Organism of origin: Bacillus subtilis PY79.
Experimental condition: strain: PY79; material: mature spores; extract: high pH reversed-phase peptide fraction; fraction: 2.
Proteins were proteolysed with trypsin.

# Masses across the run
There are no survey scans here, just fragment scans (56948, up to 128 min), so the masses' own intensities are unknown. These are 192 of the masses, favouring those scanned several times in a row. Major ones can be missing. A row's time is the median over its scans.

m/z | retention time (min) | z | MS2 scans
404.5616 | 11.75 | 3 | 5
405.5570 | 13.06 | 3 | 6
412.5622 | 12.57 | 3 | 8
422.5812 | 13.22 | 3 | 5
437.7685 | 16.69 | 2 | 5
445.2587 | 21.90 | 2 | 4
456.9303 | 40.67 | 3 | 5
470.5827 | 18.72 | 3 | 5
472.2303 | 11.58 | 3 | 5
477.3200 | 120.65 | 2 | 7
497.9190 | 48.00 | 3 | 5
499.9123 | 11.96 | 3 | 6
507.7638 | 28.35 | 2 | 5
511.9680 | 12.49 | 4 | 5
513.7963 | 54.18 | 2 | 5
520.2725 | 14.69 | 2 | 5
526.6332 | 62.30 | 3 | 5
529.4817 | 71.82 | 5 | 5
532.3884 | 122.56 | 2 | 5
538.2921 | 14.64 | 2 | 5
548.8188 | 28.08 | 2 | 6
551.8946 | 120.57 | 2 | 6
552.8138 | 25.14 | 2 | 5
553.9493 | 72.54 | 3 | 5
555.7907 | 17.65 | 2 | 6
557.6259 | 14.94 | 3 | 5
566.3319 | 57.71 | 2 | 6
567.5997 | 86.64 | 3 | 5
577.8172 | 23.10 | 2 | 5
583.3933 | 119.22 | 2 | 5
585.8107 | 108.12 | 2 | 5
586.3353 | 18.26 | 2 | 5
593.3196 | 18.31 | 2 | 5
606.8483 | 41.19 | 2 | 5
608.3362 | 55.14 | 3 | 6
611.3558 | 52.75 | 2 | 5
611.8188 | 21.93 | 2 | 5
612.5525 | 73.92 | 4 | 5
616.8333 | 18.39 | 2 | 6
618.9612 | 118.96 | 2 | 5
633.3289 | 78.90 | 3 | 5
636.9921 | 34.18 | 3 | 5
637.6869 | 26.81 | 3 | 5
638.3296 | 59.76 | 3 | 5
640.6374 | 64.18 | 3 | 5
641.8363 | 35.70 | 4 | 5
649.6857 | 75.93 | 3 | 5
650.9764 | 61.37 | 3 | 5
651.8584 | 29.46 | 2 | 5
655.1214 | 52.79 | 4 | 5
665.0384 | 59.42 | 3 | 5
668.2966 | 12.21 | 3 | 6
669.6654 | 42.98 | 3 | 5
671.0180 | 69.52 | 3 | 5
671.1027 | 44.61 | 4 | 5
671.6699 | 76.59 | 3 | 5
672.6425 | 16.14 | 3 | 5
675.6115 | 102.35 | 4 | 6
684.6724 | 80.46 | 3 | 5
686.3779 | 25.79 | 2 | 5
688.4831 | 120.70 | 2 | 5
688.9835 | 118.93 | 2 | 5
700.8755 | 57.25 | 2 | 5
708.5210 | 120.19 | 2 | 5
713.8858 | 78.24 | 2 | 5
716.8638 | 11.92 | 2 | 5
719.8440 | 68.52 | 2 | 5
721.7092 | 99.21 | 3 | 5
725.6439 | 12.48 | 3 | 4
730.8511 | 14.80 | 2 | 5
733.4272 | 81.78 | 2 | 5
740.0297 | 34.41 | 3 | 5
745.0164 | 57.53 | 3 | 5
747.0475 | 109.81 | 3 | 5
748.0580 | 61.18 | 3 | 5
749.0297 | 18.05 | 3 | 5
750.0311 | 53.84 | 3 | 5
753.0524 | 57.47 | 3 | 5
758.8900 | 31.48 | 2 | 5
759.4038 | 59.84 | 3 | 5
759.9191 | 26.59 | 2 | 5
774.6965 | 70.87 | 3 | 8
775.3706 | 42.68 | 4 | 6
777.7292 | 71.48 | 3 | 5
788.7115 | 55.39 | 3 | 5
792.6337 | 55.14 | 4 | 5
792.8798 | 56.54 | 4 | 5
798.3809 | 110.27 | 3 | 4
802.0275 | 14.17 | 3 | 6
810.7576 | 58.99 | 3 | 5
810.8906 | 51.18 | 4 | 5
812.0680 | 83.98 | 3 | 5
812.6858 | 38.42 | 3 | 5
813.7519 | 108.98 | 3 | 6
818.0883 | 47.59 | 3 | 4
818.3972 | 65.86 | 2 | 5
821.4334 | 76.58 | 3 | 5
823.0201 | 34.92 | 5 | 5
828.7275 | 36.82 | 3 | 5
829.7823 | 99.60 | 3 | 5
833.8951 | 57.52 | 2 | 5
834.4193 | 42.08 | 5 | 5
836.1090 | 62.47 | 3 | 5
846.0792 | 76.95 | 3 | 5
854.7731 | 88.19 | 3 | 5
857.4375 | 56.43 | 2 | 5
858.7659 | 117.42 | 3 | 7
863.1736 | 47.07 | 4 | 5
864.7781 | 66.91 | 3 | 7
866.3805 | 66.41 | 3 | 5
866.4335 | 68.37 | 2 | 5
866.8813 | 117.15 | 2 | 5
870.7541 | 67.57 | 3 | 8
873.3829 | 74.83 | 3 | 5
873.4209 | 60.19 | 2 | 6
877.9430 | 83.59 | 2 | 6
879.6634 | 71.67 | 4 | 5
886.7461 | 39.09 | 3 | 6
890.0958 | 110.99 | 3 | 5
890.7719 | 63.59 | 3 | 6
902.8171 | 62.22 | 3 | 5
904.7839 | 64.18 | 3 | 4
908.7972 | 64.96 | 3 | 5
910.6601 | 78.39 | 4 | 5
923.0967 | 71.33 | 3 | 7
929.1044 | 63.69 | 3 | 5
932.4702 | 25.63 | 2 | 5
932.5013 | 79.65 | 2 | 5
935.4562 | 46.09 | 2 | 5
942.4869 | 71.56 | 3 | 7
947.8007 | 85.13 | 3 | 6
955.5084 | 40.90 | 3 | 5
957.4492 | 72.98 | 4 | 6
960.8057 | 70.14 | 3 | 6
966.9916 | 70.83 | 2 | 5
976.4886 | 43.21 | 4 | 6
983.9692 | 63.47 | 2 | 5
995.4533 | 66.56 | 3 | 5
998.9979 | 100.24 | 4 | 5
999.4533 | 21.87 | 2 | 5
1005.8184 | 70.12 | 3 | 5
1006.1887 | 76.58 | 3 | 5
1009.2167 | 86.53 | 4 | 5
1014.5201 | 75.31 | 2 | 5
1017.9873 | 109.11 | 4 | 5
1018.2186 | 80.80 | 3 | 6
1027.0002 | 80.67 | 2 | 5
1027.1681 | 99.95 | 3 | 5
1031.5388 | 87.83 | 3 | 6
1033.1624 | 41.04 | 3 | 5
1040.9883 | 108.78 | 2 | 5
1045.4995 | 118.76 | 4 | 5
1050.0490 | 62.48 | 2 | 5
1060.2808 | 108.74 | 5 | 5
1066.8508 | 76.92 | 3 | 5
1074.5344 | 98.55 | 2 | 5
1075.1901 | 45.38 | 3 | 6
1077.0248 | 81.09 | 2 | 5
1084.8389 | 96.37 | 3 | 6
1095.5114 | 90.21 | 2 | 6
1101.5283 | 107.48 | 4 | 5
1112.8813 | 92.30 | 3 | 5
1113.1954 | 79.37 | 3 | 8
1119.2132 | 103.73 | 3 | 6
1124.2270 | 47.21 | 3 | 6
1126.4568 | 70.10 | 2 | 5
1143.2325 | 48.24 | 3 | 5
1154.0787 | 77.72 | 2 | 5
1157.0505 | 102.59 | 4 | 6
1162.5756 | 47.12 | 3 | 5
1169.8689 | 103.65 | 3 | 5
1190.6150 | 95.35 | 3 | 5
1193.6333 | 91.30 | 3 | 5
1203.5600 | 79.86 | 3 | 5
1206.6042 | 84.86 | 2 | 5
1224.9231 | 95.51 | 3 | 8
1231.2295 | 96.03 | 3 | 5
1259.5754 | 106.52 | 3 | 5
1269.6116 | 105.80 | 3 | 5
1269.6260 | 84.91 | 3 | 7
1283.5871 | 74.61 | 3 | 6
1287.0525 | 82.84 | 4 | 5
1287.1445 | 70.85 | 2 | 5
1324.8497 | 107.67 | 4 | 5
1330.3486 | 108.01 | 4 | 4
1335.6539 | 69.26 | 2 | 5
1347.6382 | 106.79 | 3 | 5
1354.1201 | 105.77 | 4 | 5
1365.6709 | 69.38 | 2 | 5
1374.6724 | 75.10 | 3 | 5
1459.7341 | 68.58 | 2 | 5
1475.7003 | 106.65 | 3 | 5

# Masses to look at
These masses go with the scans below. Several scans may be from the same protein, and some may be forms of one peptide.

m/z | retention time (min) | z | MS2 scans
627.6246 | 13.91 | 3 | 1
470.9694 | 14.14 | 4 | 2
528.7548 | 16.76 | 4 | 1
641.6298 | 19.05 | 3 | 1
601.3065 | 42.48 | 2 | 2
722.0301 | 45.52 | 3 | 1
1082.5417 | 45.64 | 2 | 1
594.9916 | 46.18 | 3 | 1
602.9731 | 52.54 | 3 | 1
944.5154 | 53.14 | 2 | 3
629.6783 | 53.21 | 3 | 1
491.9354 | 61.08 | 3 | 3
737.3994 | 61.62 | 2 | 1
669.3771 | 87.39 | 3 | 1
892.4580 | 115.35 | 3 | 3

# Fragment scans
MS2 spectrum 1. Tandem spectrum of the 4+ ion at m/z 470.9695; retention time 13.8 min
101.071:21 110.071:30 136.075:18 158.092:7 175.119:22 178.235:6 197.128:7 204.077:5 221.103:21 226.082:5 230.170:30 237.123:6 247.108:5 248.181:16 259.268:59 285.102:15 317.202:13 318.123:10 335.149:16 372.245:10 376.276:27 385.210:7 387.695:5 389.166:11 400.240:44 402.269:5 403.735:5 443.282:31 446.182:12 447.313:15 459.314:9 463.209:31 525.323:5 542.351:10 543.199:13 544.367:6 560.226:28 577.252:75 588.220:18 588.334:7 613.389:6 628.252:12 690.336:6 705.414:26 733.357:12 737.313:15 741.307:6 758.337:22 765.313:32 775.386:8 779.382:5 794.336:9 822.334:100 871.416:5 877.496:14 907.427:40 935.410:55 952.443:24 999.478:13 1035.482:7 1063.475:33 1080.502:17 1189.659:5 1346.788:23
Peak annotations: y1 +R = 175.119 | y2 +C(cam) = 335.149 | y3 +Q = 463.209 | y4 +N = 577.252 | y5 +L = 690.336 | b2 +M(ox)H = 285.102 | b5 +NTQ = 628.252 | b6 +H = 765.313 | b7 +G = 822.334 | b8 +L = 935.410 | b9 +Q = 1063.475 | y1-17 = 158.092 | y2-17 = 318.123 | y3-17 = 446.182 | y4-17 = 560.226 | y12-17^2 = 733.357 | b2-64 = 221.103 | b7-64 = 758.337 | b8-64 = 871.416 | b9-64 = 999.478 | a6 = 737.313 | a7 = 794.336 | a8 = 907.427 | a9 = 1035.482 | imm Q = 101.071 | imm H = 110.071
ID: M(ox)HNTQHGLQQLNQC(cam)R
Confidence: 0.98

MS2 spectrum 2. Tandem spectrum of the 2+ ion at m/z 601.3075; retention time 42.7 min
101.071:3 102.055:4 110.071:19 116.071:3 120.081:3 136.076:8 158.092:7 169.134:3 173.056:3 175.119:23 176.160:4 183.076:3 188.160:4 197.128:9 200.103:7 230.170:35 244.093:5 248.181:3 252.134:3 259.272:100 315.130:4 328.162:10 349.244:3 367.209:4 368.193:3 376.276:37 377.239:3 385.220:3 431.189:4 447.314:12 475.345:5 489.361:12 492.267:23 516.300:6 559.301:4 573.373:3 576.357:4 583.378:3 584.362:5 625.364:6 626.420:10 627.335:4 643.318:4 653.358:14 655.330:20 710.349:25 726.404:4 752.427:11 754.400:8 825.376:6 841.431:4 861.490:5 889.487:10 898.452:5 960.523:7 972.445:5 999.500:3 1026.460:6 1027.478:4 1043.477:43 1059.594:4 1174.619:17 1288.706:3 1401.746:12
Peak annotations: y1 +R = 175.119 | y6 = 710.349 | y7 +D = 825.376 | b1 +(tmt)-F = 377.239 | b2 +D = 492.267 | b3 +Y = 655.330 | b4 +V = 754.400 | b5 +S = 841.431 | b6 +G = 898.452 | y1-17 = 158.092 | y4-17 = 431.189 | a1 = 349.244 | a3 = 627.335 | a4 = 726.404 | imm E = 102.055 | imm F = 120.081 | imm Y = 136.076 | whole tag = 230.170
ID: (tmt)-FDYVSGER
Confidence: 0.99

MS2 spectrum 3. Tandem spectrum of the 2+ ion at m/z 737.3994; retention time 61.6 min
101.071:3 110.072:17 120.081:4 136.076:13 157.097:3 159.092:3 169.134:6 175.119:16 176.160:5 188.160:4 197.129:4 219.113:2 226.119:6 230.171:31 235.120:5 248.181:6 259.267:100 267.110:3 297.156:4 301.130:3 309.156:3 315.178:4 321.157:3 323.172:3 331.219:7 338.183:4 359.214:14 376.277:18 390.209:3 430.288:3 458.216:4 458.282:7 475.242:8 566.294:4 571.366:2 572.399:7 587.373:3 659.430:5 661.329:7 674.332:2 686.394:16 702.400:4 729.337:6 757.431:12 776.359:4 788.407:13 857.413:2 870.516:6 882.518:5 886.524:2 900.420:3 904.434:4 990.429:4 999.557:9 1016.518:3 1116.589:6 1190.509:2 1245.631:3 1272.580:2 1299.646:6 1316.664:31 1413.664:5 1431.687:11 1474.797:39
Peak annotations: y1 +R = 175.119 | y2 +Y = 338.183 | y3 +H = 475.242 | y6 +AIE = 788.407 | y8 +ID = 1016.518 | b1 +(tmt)-E = 359.214 | b2 +V = 458.282 | b3 +I = 571.366 | b4 +D = 686.394 | b5 +A = 757.431 | b6 +I = 870.516 | b7 +E = 999.557 | y2-17 = 321.157 | y3-17 = 458.216 | a1 = 331.219 | a2 = 430.288 | imm H = 110.072 | imm Y = 136.076 | whole tag = 230.171
ID: (tmt)-EVIDAIEHYR
Confidence: 0.99

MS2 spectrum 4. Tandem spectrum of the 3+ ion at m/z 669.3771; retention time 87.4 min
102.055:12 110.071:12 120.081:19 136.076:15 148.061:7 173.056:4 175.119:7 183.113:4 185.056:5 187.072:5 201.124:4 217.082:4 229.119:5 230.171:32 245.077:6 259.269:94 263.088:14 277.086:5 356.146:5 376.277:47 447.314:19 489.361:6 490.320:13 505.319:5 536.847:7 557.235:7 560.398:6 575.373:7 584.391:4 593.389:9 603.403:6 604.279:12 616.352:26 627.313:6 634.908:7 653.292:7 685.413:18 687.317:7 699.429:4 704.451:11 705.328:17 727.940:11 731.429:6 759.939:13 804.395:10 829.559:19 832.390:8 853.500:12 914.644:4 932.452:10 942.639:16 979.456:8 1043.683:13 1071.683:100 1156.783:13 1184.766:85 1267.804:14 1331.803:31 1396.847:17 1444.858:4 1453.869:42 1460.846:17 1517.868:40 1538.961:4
Peak annotations: y1 +E = 148.061 | y2 +D = 263.088 | b3 +(tmt)-K(tmt)IE = 829.559 | b4 +I = 942.639 | b5 +E = 1071.683 | b6 +L = 1184.766 | b7 +M(ox) = 1331.803 | b8 +E = 1460.846 | b9 +G = 1517.868 | y2-18 = 245.077 | b7-64 = 1267.804 | b8-64 = 1396.847 | b9-64 = 1453.869 | a4 = 914.644 | a5 = 1043.683 | imm E = 102.055 | whole tag = 230.171
ID: (tmt)-K(tmt)IEIELM(ox)EGLIDE
Confidence: 0.99

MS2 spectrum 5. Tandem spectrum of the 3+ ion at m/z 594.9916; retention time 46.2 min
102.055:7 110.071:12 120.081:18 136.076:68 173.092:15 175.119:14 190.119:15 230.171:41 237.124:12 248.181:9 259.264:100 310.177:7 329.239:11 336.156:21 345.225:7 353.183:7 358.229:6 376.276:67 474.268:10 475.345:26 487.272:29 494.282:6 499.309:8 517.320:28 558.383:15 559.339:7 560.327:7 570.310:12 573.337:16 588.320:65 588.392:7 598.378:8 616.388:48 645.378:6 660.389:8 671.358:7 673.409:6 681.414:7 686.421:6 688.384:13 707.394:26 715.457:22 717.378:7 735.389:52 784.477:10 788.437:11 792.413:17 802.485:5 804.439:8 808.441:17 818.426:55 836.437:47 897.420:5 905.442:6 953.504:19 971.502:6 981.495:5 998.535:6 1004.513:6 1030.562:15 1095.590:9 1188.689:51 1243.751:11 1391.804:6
Peak annotations: y1 +K(tmt) = 376.276 | y2 +V = 475.345 | b1 +(tmt)-V = 329.239 | b3 +ST = 517.320 | b4 +V = 616.388 | b5 +V = 715.457 | b6 +S = 802.485 | y3-64 = 558.383 | y4-64 = 673.409 | y5-64 = 788.437 | y7-64 = 1004.513 | b3-18 = 499.309 | b4-18 = 598.378 | b6-18 = 784.477 | a4 = 588.392 | imm E = 102.055 | whole tag = 230.171
ID: (tmt)-VSTVVSEN(deam)DM(ox)VK(tmt)
Confidence: 0.85
Other candidates: (tmt)-VSTVVSENDM(ox)VK(tmt) isolated at M+1 (prob. 0.05)

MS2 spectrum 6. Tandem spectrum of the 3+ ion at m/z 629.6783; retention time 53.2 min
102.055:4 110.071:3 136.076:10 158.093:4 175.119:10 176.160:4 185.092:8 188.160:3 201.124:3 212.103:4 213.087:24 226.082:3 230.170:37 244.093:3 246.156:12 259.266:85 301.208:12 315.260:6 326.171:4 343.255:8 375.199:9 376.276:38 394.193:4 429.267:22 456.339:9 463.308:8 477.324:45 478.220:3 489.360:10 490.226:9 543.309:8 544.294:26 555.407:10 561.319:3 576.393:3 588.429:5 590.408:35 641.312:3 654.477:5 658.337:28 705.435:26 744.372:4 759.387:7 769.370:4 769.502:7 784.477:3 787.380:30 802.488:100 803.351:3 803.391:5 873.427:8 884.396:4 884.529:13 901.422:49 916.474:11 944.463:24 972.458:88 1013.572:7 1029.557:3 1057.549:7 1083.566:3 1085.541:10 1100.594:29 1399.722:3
Peak annotations: y1 +K(tmt) = 376.276 | y2 +T = 477.324 | y3 +I = 590.408 | y4 +D = 705.435 | y5 +P = 802.488 | b1 +(tmt)-A = 301.208 | b2 +Q = 429.267 | b3 +N(deam) = 544.294 | b4 +N = 658.337 | b5 +E = 787.380 | b6 +N = 901.422 | b7 +A = 972.458 | b8 +L = 1085.541 | y5-18 = 784.477 | b4-17 = 641.312 | b5-18 = 769.370 | b6-17 = 884.396 | a5 = 759.387 | a6 = 873.427 | a7 = 944.463 | a8 = 1057.549 | int(PD-28) = 185.092 | int(PD) = 213.087 | int(QN(deam)) = 244.093 | int(LPD) = 326.171 | imm E = 102.055 | whole tag = 230.170
ID: (tmt)-AQN(deam)NENALPDITK(tmt)
Confidence: 0.65
Other candidates: (tmt)-AQNN(deam)ENALPDITK(tmt) (prob. 0.30)

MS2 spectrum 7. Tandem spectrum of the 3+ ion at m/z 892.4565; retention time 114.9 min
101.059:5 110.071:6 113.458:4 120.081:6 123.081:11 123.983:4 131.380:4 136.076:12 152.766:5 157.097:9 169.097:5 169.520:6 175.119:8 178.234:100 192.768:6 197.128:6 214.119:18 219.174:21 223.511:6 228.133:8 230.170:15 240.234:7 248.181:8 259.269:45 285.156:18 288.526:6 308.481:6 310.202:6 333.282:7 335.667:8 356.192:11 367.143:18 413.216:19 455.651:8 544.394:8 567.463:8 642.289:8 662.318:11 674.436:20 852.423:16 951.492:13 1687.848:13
Peak annotations: no assignments
ID: unknown

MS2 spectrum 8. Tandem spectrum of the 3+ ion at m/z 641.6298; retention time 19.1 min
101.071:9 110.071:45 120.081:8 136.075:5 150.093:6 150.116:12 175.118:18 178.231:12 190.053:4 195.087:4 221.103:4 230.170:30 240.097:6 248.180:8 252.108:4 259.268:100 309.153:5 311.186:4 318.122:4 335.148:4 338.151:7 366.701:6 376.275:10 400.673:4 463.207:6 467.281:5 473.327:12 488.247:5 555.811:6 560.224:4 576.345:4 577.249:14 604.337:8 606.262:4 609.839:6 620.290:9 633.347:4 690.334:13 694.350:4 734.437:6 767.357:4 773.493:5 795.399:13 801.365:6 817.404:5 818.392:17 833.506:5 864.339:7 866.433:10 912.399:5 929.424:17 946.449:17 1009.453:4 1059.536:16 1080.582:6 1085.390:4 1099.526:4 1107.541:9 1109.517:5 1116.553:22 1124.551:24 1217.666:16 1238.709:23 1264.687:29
Compared with scan 1, the neutral mass is about 42.02 Da heavier. Recurring here: that scan's y1, y2, y3, y4 and y5. Shifted by that mass: that scan's b7 to 864.339.
Peak annotations: y1 +R = 175.118 | y2 +C(cam) = 335.148 | y3 +Q = 463.207 | y4 +N = 577.249 | y5 +L = 690.334 | y6 +Q = 818.392 | y7 +Q = 946.449 | y8 +L = 1059.536 | y9 +G = 1116.553 | b1 +(ac)-M(ox) = 190.053 | b7 = 864.339 | y2-17 = 318.122 | y4-17 = 560.224 | y6-17 = 801.365 | y7-17 = 929.424 | y9-17 = 1099.526 | b5-64 = 606.262 | parent-64^3 = 620.290 | imm Q = 101.071 | imm H = 110.071
ID: (ac)-M(ox)HNTQHGLQQLNQC(cam)R
Confidence: 0.99

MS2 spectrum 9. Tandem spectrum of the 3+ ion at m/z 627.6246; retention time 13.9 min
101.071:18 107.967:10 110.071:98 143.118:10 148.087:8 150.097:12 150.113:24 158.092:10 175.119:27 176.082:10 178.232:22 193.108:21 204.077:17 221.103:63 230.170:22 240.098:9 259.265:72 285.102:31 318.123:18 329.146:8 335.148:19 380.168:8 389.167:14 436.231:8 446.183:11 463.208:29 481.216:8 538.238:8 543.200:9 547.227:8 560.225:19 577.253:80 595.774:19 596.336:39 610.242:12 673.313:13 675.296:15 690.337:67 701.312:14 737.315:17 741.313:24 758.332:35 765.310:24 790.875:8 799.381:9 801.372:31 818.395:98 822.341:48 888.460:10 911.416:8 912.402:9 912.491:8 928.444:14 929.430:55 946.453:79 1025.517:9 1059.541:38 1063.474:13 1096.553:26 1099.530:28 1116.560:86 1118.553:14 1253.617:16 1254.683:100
Same neutral mass as scan 1, at another charge and at about the same time. Shared peaks include that scan's b2, b6, b9, y1, y2, y3, y4 and y5.
Peak annotations: y1 +R = 175.119 | y2 +C(cam) = 335.148 | y3 +Q = 463.208 | y4 +N = 577.253 | y5 +L = 690.337 | y6 +Q = 818.395 | y7 +Q = 946.453 | y8 +L = 1059.541 | y9 +G = 1116.560 | y10 +H = 1253.617 | b2 +M(ox)H = 285.102 | b6 = 765.310 | b9 +GLQ = 1063.474 | y1-17 = 158.092 | y2-17 = 318.123 | y3-17 = 446.183 | y4-17 = 560.225 | y5-17 = 673.313 | y6-17 = 801.372 | y7-17 = 929.430 | y9-17 = 1099.530 | b2-64 = 221.103 | b5-18 = 610.242 | b6-64 = 701.312 | b7-64 = 758.332 | a6 = 737.315 | int(QHGL) = 436.231 | int(HNTQ) = 481.216 | imm Q = 101.071 | imm H = 110.071
ID: M(ox)HNTQHGLQQLNQC(cam)R
Confidence: 0.99

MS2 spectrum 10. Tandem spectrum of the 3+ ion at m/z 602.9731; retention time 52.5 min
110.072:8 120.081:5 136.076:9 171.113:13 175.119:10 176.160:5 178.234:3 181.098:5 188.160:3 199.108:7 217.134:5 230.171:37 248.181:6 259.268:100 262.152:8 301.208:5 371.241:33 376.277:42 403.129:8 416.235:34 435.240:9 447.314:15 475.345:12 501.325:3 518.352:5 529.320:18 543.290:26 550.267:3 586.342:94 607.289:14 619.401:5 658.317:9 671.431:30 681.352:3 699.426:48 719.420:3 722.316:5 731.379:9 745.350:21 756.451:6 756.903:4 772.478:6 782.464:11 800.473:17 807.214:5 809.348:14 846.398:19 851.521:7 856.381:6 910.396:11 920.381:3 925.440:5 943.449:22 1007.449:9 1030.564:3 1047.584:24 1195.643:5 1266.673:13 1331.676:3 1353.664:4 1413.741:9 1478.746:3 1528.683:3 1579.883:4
Peak annotations: y1 +R = 175.119 | y3 +M(ox)I = 435.240 | y4 +N(deam) = 550.267 | y5 +G = 607.289 | y6 +D = 722.316 | y7 +S = 809.348 | y8 +T = 910.396 | y9 +P = 1007.449 | b1 +(tmt)-A = 301.208 | b2 +D = 416.235 | b3 +L = 529.320 | b4 +G = 586.342 | b5 +L = 699.426 | b6 +T = 800.473 | y3-64 = 371.241 | y5-64 = 543.290 | y6-64 = 658.317 | y8-64 = 846.398 | y9-64 = 943.449 | y14-17^2 = 745.350 | b6-18 = 782.464 | a3 = 501.325 | a5 = 671.431 | a6 = 772.478 | whole tag = 230.171
ID: (tmt)-ADLGLTPTSDGN(deam)M(ox)IR
Confidence: 0.99

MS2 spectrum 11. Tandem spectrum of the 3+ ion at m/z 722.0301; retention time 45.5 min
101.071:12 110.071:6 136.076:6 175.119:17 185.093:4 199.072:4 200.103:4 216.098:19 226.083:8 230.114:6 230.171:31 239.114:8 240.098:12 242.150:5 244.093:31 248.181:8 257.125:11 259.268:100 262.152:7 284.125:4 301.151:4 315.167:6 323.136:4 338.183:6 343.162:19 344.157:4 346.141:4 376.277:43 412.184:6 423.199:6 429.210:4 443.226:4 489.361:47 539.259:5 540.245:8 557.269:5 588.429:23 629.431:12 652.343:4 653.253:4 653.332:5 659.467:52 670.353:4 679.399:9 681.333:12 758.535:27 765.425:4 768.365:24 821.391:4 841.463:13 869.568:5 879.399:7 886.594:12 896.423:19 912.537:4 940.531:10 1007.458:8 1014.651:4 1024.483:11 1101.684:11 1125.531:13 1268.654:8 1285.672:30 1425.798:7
Peak annotations: y1 +R = 175.119 | y2 +Y = 338.183 | y5 +SQQ = 681.333 | y6 +S = 768.365 | y7 +Q = 896.423 | y8 +Q = 1024.483 | y9 +T = 1125.531 | b2 +QT = 230.114 | b3 +A = 301.151 | b4 +Q = 429.210 | b5 +Q = 557.269 | b6 +L = 670.353 | b11 = 1268.654 | y7-17 = 879.399 | y8-17 = 1007.458 | b3-17 = 284.125 | b4-17 = 412.184 | b5-18 = 539.259 | b5-17 = 540.245 | b6-18 = 652.343 | b6-17 = 653.332 | b7-18 = 765.425 | a1 = 101.071 | int(QQS) = 344.157 | imm Y = 136.076
ID: QTAQQLIQQTQQSSQQYR
Confidence: 0.99

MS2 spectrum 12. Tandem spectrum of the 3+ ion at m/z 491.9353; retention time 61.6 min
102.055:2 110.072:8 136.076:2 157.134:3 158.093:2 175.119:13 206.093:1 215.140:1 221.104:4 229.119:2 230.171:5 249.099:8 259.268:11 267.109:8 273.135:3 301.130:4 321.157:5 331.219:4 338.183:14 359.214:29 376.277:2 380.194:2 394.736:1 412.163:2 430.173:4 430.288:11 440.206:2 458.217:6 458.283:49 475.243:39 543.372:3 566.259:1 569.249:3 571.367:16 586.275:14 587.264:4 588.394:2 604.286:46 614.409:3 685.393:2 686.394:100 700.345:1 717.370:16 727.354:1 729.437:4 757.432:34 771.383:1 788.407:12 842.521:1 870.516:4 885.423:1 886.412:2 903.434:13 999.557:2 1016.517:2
The same neutral mass as scan 3, at another charge and at about the same time. Recurring here: scan 3's b5, b6, b7, y1, y2, y3, y6 and y8.
Peak annotations: y1 +R = 175.119 | y2 +Y = 338.183 | y3 +H = 475.243 | y4 +E = 604.286 | y5 +I = 717.370 | y6 +A = 788.407 | y7 +D = 903.434 | y8 +I = 1016.517 | b1 +(tmt)-E = 359.214 | b2 +V = 458.283 | b3 +I = 571.367 | b4 +D = 686.394 | b5 +A = 757.432 | b6 +I = 870.516 | b7 +E = 999.557 | y1-17 = 158.093 | y2-17 = 321.157 | y3-17 = 458.217 | y4-18 = 586.275 | y4-17 = 587.264 | y5-17 = 700.345 | y6-17 = 771.383 | y7-18 = 885.423 | y7-17 = 886.412 | a1 = 331.219 | a2 = 430.288 | a3 = 543.372 | a5 = 729.437 | a6 = 842.521 | int(ID) = 229.119 | int(EH-18) = 249.099 | int(EH) = 267.109 | int(HY-28) = 273.135 | int(HY) = 301.130 | int(IEH) = 380.194 | int(EHY-18) = 412.163 | int(EHY) = 430.173 | imm E = 102.055 | imm H = 110.072 | imm Y = 136.076 | whole tag = 230.171
ID: (tmt)-EVIDAIEHYR
Confidence: 0.99

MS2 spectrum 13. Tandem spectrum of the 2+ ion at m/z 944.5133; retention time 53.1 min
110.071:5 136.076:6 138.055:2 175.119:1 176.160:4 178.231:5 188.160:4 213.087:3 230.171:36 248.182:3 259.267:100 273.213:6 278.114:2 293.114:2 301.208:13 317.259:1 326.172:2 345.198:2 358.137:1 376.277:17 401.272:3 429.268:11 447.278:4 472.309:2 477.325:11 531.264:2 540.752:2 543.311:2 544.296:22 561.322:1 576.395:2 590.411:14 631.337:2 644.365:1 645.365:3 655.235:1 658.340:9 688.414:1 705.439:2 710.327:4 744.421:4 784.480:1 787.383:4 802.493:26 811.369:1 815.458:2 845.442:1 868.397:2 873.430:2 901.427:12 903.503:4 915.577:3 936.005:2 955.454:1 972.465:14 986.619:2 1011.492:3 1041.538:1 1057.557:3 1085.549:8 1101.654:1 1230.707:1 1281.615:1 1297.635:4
Peak annotations: y1 +K(tmt) = 376.277 | y2 +T = 477.325 | y3 +I = 590.411 | y4 +D = 705.439 | y5 +P = 802.493 | y6 +L = 915.577 | y7 +A = 986.619 | b1 +(tmt)-A = 301.208 | b2 +Q = 429.268 | b3 +N(deam) = 544.296 | b4 +N = 658.340 | b5 +E = 787.383 | b6 +N = 901.427 | b7 +A = 972.465 | b8 +L = 1085.549 | b10 +PD = 1297.635 | y4-17 = 688.414 | y5-18 = 784.480 | a1 = 273.213 | a2 = 401.272 | a6 = 873.430 | a8 = 1057.557 | int(PD) = 213.087 | int(LPD) = 326.172 | int(QN(deam)N) = 358.137 | whole tag = 230.171
ID: (tmt)-AQN(deam)NENALPDITK(tmt) isolated at M+1
Confidence: 0.90

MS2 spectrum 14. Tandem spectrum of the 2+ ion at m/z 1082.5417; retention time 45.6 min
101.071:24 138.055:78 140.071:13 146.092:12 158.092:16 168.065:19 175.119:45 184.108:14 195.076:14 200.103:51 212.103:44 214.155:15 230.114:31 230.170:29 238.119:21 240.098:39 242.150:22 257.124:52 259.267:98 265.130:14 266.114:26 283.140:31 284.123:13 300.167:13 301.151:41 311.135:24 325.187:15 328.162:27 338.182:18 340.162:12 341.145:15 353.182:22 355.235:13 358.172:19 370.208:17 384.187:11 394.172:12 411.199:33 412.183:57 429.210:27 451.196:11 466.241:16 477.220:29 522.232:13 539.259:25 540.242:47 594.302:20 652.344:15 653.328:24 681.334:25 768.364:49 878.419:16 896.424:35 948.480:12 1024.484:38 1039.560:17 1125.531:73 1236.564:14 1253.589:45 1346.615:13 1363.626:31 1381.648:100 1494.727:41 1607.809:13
The same neutral mass as scan 11, at another charge and at about the same time. Recurring here: scan 11's b4, y1, y2, y5, y6, y7, y8 and y9.
Peak annotations: y1 +R = 175.119 | y2 +Y = 338.182 | y3 +Q = 466.241 | y4 +Q = 594.302 | y5 +S = 681.334 | y6 +S = 768.364 | y7 +Q = 896.424 | y8 +Q = 1024.484 | y9 +T = 1125.531 | y10 +Q = 1253.589 | y11 +Q = 1381.648 | y12 +I = 1494.727 | y13 +L = 1607.809 | b2 +QT = 230.114 | b3 +A = 301.151 | b4 +Q = 429.210 | b9 = 1039.560 | y1-17 = 158.092 | y7-18 = 878.419 | y10-17 = 1236.564 | y11-18 = 1363.626 | b2-18 = 212.103 | b3-18 = 283.140 | b3-17 = 284.123 | b4-18 = 411.199 | b4-17 = 412.183 | b5-18 = 539.259 | b5-17 = 540.242 | b6-18 = 652.344 | b6-17 = 653.328 | a1 = 101.071 | int(AQ) = 200.103 | int(QL-28) = 214.155 | int(QL) = 242.150 | int(QQ) = 257.124 | int(AQQ) = 328.162 | int(QQT-18) = 340.162 | int(QLI) = 355.235 | int(QQT) = 358.172 | int(QQL) = 370.208
ID: QTAQQLIQQTQQSSQQYR
Confidence: 0.99

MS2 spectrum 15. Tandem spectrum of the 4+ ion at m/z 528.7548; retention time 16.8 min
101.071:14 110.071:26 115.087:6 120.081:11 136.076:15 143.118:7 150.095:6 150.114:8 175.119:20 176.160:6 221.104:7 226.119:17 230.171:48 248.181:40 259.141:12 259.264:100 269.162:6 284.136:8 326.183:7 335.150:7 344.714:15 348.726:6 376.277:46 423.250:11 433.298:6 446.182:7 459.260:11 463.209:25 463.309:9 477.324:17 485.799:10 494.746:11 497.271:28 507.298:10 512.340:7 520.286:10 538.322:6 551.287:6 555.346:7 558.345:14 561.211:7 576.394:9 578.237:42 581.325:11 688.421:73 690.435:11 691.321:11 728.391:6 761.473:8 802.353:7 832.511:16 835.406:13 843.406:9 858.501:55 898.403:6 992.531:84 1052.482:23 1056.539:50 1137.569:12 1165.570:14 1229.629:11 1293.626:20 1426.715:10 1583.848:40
Relative to scan 9, the neutral mass is about 231.14 Da heavier. The peaks in common include scan 9's y1, y2 and y3.
Peak annotations: y1 +R = 175.119 | y2 +C(cam) = 335.150 | y3 +Q = 463.209 | y4 +N(deam) = 578.237 | y5 +L = 691.321 | b7 = 1052.482 | b8 +L = 1165.570 | b9 +Q = 1293.626 | y3-17 = 446.182 | y4-17 = 561.211 | y6-17 = 802.353 | b9-64 = 1229.629 | a8 = 1137.569 | imm Q = 101.071 | imm H = 110.071 | whole tag = 230.171
ID: (tmt)-M(ox)HN(deam)TQHGLQQLN(deam)QC(cam)R
Confidence: 0.70
Other candidates: (tmt)-M(ox)HNTQ(deam)HGLQQLN(deam)QC(cam)R (prob. 0.15); something unlisted (prob. 0.15)

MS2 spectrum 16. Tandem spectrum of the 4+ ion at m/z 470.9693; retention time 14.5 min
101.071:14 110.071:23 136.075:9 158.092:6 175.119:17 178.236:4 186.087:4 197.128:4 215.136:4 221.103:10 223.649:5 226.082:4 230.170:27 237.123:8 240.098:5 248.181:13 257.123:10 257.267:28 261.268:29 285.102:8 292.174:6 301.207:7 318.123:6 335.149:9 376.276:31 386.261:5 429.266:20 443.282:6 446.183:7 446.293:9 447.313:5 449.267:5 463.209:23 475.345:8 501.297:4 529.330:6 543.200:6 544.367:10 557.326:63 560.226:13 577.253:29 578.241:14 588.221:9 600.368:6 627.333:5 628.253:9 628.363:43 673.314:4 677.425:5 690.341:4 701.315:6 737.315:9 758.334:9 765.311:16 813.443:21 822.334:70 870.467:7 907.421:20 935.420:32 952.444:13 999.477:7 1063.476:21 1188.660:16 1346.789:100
Same precursor as scan 1. Recurring here: scan 1's b7, b8, b9, y1, y2, y3, y4 and y5.
Peak annotations: y1 +R = 175.119 | y2 +C(cam) = 335.149 | y3 +Q = 463.209 | y4 +N = 577.253 | y5 +L = 690.341 | b2 +M(ox)H = 285.102 | b5 +NTQ = 628.253 | b6 +H = 765.311 | b7 +G = 822.334 | b8 +L = 935.420 | b9 +Q = 1063.476 | y1-17 = 158.092 | y2-17 = 318.123 | y3-17 = 446.183 | y4-17 = 560.226 | y5-17 = 673.314 | b2-64 = 221.103 | b7-64 = 758.334 | b9-64 = 999.477 | b12-17^2 = 701.315 | a6 = 737.315 | a8 = 907.421 | imm Q = 101.071 | imm H = 110.071
ID: M(ox)HNTQHGLQQLNQC(cam)R
Confidence: 0.98

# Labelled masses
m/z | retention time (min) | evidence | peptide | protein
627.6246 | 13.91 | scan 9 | M(ox)HNTQHGLQQLNQC(cam)R | yxeD
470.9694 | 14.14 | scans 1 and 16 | M(ox)HNTQHGLQQLNQC(cam)R | yxeD
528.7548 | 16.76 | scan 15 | (tmt)-M(ox)HN(deam)TQHGLQQLN(deam)QC(cam)R (site uncertain) | yxeD
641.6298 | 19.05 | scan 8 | (ac)-M(ox)HNTQHGLQQLNQC(cam)R | yxeD
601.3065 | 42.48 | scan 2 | (tmt)-FDYVSGER | yqeH
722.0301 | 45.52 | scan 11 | QTAQQLIQQTQQSSQQYR | yxeD
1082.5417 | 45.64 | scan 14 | QTAQQLIQQTQQSSQQYR | yxeD
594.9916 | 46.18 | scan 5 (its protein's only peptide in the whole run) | (tmt)-VSTVVSEN(deam)DM(ox)VK(tmt) | lysC (rests on one peptide)
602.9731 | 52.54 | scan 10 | (tmt)-ADLGLTPTSDGN(deam)M(ox)IR | frr
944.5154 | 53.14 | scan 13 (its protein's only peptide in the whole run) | (tmt)-AQN(deam)NENALPDITK(tmt) isolated at M+1 | yndB (rests on one peptide)
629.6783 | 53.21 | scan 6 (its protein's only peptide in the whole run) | (tmt)-AQN(deam)NENALPDITK(tmt) (site uncertain) | yndB (rests on one peptide)
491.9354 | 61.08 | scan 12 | (tmt)-EVIDAIEHYR | yqeH
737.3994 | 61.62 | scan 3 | (tmt)-EVIDAIEHYR | yqeH
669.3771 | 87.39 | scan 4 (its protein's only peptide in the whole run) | (tmt)-K(tmt)IEIELM(ox)EGLIDE | rimM (rests on one peptide)
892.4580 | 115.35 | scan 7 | no label | -

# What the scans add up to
- Scans 1, 8, 9, 11, 14, 15 and 16: 2 peptides of Uncharacterized protein YxeD (yxeD, P54943). These scans cover residues 1-33 of its 117 residues.
- Scans 2, 3 and 12: 2 peptides of Uncharacterized protein YqeH (yqeH, P54453). These scans cover residues 148-157 and 264-271 of its 366 residues.